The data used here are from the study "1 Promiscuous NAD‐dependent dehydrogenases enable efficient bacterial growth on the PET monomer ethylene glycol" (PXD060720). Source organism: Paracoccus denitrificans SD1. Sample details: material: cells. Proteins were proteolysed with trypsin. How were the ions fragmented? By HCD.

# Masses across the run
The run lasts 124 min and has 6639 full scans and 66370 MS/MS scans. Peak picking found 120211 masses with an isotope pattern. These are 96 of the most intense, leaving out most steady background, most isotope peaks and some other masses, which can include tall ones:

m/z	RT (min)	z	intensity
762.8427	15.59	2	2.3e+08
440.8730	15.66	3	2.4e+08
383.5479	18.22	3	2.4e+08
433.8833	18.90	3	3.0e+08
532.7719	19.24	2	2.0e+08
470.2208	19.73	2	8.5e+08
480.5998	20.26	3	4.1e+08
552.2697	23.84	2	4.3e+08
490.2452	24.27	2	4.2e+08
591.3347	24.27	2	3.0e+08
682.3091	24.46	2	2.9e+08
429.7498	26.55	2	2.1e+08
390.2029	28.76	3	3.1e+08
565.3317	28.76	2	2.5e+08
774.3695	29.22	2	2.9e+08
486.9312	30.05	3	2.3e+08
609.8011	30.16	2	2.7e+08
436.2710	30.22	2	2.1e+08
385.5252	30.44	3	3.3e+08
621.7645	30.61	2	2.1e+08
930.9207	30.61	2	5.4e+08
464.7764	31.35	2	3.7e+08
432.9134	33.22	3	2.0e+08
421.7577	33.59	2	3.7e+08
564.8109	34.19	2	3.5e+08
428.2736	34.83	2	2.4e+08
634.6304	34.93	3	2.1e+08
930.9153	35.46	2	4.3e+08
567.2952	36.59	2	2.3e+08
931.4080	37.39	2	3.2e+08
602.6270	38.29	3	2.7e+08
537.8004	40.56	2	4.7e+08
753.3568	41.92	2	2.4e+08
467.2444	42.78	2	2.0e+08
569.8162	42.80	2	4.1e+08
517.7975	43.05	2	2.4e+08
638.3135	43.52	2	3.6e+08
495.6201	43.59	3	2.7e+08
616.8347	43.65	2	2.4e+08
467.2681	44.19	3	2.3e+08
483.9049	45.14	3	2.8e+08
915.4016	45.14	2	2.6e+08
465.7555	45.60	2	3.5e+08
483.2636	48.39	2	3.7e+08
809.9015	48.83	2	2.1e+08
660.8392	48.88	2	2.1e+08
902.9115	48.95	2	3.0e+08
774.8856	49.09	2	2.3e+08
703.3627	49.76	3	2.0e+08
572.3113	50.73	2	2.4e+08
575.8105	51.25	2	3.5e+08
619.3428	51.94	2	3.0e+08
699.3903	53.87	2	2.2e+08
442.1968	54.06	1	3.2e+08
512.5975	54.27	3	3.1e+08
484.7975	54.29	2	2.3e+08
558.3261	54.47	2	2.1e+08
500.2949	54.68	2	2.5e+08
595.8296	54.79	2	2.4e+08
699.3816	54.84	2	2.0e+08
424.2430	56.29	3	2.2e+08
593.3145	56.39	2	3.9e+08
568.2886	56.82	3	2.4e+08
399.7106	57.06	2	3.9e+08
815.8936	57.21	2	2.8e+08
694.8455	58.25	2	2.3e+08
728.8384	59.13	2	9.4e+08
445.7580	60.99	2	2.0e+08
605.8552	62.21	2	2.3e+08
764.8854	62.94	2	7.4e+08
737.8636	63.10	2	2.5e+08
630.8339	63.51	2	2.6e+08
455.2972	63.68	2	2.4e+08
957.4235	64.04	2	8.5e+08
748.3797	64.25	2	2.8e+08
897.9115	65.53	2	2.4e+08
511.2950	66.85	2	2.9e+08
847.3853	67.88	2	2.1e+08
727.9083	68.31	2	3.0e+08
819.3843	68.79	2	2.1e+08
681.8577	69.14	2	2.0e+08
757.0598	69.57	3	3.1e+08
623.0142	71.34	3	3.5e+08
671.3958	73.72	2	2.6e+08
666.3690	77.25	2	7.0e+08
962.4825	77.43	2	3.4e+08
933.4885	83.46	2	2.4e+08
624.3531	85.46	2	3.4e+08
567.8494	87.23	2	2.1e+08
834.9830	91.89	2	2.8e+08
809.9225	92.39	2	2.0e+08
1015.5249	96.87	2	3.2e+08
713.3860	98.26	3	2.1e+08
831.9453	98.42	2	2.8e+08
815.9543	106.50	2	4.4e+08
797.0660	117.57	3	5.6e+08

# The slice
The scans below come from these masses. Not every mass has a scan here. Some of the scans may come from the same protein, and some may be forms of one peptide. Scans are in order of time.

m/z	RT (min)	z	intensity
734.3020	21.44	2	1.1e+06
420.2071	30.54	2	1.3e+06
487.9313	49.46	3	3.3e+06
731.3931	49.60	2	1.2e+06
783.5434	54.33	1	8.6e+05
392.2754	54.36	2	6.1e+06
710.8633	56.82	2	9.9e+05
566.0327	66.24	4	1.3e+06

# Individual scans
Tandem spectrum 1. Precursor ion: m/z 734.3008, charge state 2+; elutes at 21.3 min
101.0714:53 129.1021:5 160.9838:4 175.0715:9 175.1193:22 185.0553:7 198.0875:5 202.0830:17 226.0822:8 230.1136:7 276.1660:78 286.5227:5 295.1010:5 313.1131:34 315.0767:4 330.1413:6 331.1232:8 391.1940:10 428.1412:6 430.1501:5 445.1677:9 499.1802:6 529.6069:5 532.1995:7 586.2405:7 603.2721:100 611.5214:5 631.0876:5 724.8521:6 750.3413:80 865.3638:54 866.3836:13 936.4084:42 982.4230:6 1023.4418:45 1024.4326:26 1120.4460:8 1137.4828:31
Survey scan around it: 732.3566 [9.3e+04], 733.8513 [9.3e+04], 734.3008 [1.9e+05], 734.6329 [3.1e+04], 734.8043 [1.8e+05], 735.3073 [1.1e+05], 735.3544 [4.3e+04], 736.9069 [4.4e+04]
Peak annotations: 175.12: y1 | 276.17: y2 | 391.19: y3 | 603.27: y5 | 750.34: y6 | 865.36: y7 | 936.41: y8 | 1023.44: y9 | 1137.48: y10 | 331.12: b3 | 445.17: b4 | 532.20: b5 | 586.24: y5-NH3 | 1120.45: y10-NH3 | 185.06: b2-H2O | 313.11: b3-H2O | 428.14: b4-NH3 | 175.07: a2 | 202.08: NS internal | 330.14: SQN internal | 101.07: immonium Q
Potential peptides:
1) DSQNSADFPDDTR, 99%
From: DUF1223 domain-containing protein (Pden_4300, A1BA20)

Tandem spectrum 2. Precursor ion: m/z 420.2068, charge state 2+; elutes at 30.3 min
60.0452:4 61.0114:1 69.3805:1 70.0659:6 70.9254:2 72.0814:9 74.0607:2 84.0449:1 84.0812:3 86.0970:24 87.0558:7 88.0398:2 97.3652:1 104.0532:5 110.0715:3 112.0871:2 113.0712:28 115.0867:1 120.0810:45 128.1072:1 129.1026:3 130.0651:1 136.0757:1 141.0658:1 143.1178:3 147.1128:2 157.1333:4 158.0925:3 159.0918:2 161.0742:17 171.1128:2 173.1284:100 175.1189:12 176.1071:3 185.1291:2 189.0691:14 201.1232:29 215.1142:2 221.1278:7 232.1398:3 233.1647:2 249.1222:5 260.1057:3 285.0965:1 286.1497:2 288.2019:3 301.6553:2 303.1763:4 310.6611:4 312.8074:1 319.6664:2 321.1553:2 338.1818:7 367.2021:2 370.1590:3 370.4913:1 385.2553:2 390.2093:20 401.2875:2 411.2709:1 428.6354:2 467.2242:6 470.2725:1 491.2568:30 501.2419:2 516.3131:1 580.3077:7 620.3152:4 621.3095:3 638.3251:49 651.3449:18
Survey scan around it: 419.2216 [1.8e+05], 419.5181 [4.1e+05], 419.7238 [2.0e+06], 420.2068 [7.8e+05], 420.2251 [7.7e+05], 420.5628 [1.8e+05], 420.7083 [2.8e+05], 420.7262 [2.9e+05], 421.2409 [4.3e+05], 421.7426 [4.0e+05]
Peak annotations: 175.12: y1 | 338.18: y2 | 467.22: y3 | 580.31: y4 | 651.34: y5 | 189.07: b2 | 260.11: b3 | 158.09: y1-NH3 | 321.16: y2-NH3 | 161.07: a2 | 84.04: immonium E-H2O | 86.10: immonium L/I | 104.05: immonium M | 112.09: immonium R-NH3 | 136.08: immonium Y
Potential peptides:
1) GMALEYR, 99%
From: DUF1223 domain-containing protein (Pden_4300, A1BA20)
Likely also present: SLFTSAGR, 2+, precursor 419.72. Ions: 201.12: b2 | 232.14: y2 | 303.18: y3 | 390.21: y4 | 491.26: y5 | 638.33: y6

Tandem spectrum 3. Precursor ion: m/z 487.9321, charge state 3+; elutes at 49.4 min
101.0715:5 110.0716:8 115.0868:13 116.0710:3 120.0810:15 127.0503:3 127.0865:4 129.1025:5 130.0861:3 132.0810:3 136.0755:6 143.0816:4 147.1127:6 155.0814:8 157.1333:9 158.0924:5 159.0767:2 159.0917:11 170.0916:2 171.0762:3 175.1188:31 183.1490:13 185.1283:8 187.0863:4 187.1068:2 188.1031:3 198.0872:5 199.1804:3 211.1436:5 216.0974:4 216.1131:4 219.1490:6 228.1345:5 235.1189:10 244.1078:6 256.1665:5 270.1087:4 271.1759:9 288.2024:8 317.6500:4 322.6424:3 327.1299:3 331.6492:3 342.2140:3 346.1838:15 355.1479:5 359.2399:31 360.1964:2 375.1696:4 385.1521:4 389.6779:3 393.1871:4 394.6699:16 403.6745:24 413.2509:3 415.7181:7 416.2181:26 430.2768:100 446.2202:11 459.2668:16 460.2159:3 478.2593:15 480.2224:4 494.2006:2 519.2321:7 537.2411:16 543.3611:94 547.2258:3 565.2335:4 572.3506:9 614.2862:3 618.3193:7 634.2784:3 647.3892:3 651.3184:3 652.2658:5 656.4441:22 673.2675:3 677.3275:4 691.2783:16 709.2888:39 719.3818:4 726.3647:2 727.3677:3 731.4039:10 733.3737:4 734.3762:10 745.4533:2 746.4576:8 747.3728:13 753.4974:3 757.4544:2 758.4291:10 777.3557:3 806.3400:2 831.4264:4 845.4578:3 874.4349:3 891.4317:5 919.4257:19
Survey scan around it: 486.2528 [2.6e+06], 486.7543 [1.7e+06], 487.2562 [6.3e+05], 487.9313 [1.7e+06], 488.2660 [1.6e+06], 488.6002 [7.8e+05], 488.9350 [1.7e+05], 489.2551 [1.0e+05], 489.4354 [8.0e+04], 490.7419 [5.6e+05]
Peak annotations: 175.12: y1 | 288.20: y2 | 359.24: y3 | 430.28: y4 | 543.36: y5 | 656.44: y6 | 753.50: y7 | 270.11: b3 | 494.20: b5 | 565.23: b6 | 652.27: b7 | 709.29: b8 | 355.15: b8++ | 806.34: b9 | 403.67: b9++ | 919.43: b10 | 460.22: b10++ | 158.09: y1-NH3 | 271.18: y2-NH3 | 342.21: y3-NH3 | 413.25: y4-NH3 | 547.23: b6-H2O | 691.28: b8-H2O | 394.67: b9-H2O++ | 537.24: a6 | 891.43: a10 | 115.09: AA-CO internal | 127.09: GP-CO internal | 143.08: AA internal | 155.08: GP internal | 157.13: LA-CO internal | 159.08: SA internal | 183.15: PI-CO internal | 185.13: LA internal | 198.09: ASG-H2O internal | 211.14: PI internal | 216.10: ASG internal | 235.12: PH internal | 256.17: LAA internal | 393.19: PHSA internal | 480.22: PHSAS internal | 110.07: immonium H
Potential peptides:
1) GDPHSASGPILAAIR, 99%
From: DUF1223 domain-containing protein (Pden_4300, A1BA20)

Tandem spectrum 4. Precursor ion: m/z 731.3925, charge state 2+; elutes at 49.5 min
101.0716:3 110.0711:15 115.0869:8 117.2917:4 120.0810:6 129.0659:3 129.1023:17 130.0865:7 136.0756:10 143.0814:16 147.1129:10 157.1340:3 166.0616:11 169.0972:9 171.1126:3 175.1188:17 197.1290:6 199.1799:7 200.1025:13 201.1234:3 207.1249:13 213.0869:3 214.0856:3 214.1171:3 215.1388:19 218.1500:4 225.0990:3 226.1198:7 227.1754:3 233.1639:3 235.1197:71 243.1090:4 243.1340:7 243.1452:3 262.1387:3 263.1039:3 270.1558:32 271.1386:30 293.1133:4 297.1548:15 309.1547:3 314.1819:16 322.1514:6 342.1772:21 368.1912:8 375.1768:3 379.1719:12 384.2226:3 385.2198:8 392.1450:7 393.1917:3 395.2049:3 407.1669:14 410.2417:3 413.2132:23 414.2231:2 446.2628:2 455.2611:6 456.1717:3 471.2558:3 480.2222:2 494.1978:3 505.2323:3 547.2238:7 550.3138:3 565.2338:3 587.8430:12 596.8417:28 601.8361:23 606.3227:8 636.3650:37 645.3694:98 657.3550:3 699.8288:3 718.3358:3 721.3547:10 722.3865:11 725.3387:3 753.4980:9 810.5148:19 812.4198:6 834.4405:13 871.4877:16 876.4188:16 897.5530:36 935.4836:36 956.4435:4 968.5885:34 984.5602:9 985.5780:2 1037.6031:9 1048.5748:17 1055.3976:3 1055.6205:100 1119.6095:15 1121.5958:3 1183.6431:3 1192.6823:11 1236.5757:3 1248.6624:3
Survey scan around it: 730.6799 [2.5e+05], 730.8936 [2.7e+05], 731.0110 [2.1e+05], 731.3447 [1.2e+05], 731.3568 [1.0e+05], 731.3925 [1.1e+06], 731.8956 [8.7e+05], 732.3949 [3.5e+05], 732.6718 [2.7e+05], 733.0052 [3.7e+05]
The same neutral mass as scan 3, at another charge and at about the same time. Recurring here: scan 3's b5, b6, y1 and y7.
Peak annotations: 175.12: y1 | 753.50: y7 | 810.51: y8 | 897.55: y9 | 968.59: y10 | 1055.62: y11 | 1192.68: y12 | 596.84: y12++ | 645.37: y13++ | 407.17: b4 | 494.20: b5 | 565.23: b6 | 1037.60: y11-H2O | 587.84: y12-H2O++ | 636.37: y13-H2O++ | 547.22: b6-H2O | 379.17: a4 | 722.39: parent-H2O++ | 322.15: PHS internal | 480.22: PHSAS internal | 110.07: immonium H
Potential peptides:
1) GDPHSASGPILAAIR, 99%
From: DUF1223 domain-containing protein (Pden_4300, A1BA20)
Likely also present: AAAGAAITLDQM(ox)LAK, 2+, precursor 730.89. Ions: 143.08: b2 | 147.11: y1 | 214.12: b3 | 218.15: y2 | 271.14: b4 | 342.18: b5 | 413.21: b6 | 721.35: y6 | 834.44: y7 | 935.48: y8 | 1048.57: y9 | 1119.61: y10

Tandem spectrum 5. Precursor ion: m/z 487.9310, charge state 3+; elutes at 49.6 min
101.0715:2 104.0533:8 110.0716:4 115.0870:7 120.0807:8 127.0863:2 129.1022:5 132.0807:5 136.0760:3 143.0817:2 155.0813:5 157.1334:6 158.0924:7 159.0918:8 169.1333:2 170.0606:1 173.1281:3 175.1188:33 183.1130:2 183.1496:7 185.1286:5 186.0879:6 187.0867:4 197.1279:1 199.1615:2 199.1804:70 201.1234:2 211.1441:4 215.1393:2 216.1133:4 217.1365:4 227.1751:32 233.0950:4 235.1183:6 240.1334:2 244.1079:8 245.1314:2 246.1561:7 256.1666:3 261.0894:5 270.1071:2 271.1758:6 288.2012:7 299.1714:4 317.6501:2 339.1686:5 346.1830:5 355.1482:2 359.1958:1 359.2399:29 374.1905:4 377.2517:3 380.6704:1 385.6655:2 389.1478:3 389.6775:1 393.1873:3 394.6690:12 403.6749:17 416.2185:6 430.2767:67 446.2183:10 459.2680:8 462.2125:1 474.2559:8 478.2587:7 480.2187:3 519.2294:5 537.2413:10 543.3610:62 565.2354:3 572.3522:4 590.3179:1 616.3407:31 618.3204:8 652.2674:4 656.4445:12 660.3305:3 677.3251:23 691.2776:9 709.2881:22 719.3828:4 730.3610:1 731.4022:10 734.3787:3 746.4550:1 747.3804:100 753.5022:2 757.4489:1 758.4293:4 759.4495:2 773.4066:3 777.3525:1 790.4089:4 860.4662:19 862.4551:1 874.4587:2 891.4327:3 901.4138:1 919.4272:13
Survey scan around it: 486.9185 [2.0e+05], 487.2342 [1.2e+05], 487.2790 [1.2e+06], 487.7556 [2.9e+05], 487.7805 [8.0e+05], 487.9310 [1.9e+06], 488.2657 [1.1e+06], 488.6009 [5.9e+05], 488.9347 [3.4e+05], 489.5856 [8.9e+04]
Same neutral mass as scan 4, at another charge and at about the same time. Recurring here: that scan's b6, y1 and y7.
Peak annotations: 175.12: y1 | 288.20: y2 | 359.24: y3 | 430.28: y4 | 543.36: y5 | 656.44: y6 | 753.50: y7 | 377.25: y7++ | 270.11: b3 | 565.24: b6 | 652.27: b7 | 709.29: b8 | 355.15: b8++ | 403.67: b9++ | 919.43: b10 | 158.09: y1-NH3 | 271.18: y2-NH3 | 691.28: b8-H2O | 394.67: b9-H2O++ | 901.41: b10-H2O | 537.24: a6 | 891.43: a10 | 256.17: LAA internal | 393.19: PHSA internal | 480.22: PHSAS internal | 110.07: immonium H
Potential peptides:
1) GDPHSASGPILAAIR, 99%
From: DUF1223 domain-containing protein (Pden_4300, A1BA20)

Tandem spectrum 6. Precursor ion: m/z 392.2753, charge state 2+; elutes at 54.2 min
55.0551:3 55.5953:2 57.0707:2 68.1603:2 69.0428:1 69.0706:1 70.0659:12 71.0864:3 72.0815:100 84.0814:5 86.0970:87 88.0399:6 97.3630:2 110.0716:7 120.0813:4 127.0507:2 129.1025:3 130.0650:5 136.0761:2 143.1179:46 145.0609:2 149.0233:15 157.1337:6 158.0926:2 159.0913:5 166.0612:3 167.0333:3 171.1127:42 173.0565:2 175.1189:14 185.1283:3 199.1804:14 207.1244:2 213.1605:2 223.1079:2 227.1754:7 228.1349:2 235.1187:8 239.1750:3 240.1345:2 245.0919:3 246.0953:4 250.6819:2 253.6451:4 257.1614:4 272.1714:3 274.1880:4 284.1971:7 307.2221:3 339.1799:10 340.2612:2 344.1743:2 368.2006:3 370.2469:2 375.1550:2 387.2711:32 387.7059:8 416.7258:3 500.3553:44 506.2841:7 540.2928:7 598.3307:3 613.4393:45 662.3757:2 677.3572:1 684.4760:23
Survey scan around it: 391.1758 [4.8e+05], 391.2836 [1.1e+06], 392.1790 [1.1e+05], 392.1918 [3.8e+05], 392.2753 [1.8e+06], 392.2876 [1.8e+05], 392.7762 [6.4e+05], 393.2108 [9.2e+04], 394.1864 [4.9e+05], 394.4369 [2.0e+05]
Peak annotations: 175.12: y1 | 274.19: y2 | 387.27: y3 | 500.36: y4 | 250.68: y4++ | 613.44: y5 | 307.22: y5++ | 684.48: y6 | 171.11: b2 | 284.20: b3 | 158.09: y1-NH3 | 257.16: y2-NH3 | 370.25: y3-NH3 | 143.12: a2 | 157.13: AI-CO internal | 185.13: AI internal | 199.18: II-CO internal | 213.16: LV internal | 227.18: II internal | 340.26: IIL internal | 72.08: immonium V | 86.10: immonium L/I
Potential peptides:
1) VAIILVR, 95%
From: DUF1223 domain-containing protein (Pden_4300, A1BA20)

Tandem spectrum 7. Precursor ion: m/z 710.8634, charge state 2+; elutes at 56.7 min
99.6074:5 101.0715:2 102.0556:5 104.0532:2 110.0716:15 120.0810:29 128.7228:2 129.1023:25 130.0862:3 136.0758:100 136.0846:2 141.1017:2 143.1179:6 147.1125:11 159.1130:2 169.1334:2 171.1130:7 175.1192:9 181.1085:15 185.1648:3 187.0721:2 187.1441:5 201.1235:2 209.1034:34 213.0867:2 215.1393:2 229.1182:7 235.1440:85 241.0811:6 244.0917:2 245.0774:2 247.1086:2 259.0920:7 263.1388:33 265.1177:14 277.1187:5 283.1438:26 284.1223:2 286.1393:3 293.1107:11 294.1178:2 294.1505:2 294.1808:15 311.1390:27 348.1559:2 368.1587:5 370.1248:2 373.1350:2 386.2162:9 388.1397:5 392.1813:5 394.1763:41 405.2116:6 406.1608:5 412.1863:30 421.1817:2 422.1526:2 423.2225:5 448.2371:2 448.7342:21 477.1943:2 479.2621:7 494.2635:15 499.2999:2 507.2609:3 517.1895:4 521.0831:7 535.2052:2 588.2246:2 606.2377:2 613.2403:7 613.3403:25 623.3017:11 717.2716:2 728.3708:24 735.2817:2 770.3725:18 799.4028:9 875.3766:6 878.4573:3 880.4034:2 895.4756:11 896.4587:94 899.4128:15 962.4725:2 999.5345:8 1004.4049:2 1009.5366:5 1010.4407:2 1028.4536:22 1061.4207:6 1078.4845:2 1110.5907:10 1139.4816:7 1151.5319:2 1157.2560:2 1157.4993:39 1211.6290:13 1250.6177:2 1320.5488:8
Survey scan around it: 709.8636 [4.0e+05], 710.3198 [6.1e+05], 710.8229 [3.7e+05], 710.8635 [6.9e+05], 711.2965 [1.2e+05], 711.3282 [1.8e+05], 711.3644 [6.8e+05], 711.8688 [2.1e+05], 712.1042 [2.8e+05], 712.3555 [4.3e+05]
Peak annotations: none
Potential peptides: none found

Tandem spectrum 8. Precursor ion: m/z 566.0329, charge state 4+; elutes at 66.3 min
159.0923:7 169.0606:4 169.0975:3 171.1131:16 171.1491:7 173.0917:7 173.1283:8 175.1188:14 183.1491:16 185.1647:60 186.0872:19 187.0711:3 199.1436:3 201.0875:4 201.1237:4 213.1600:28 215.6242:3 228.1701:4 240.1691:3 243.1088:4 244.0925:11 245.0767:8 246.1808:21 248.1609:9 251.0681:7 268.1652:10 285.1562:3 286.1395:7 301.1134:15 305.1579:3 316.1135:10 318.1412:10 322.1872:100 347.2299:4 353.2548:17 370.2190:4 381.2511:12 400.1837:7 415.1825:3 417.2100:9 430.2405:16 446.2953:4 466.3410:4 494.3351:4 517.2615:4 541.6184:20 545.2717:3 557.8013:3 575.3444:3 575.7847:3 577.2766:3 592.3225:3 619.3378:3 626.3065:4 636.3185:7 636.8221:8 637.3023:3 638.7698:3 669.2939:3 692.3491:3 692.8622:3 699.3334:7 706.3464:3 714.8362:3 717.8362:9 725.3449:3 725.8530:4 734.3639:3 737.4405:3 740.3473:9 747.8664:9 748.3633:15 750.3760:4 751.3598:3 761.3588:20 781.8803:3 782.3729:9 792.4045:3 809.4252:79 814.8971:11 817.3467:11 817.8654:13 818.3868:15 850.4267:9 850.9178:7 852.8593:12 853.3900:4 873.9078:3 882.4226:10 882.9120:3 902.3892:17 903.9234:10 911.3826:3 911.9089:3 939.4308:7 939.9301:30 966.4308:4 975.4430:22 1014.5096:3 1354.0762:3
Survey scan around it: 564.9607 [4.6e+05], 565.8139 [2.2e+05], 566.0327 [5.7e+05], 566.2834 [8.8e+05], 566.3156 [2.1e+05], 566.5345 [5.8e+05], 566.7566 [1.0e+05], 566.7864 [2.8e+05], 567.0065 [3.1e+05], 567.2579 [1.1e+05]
Peak annotations: none
Potential peptides: no peptide assigned

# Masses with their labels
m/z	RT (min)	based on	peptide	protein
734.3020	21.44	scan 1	DSQNSADFPDDTR	DUF1223 domain-containing protein (A1BA20)
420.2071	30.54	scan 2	GMALEYR	DUF1223 domain-containing protein (A1BA20)
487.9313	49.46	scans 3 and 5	GDPHSASGPILAAIR	DUF1223 domain-containing protein (A1BA20)
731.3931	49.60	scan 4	GDPHSASGPILAAIR	DUF1223 domain-containing protein (A1BA20)
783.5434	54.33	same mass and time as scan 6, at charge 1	VAIILVR	DUF1223 domain-containing protein (A1BA20)
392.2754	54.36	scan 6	VAIILVR	DUF1223 domain-containing protein (A1BA20)
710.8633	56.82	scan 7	unassigned	-
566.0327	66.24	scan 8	unassigned	-

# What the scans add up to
- Scans 1, 2, 3, 4, 5 and 6: 4 peptides of DUF1223 domain-containing protein (Pden_4300, A1BA20). These scans cover residues 271-277, 293-299, 324-336 and 347-361 of its 363 residues.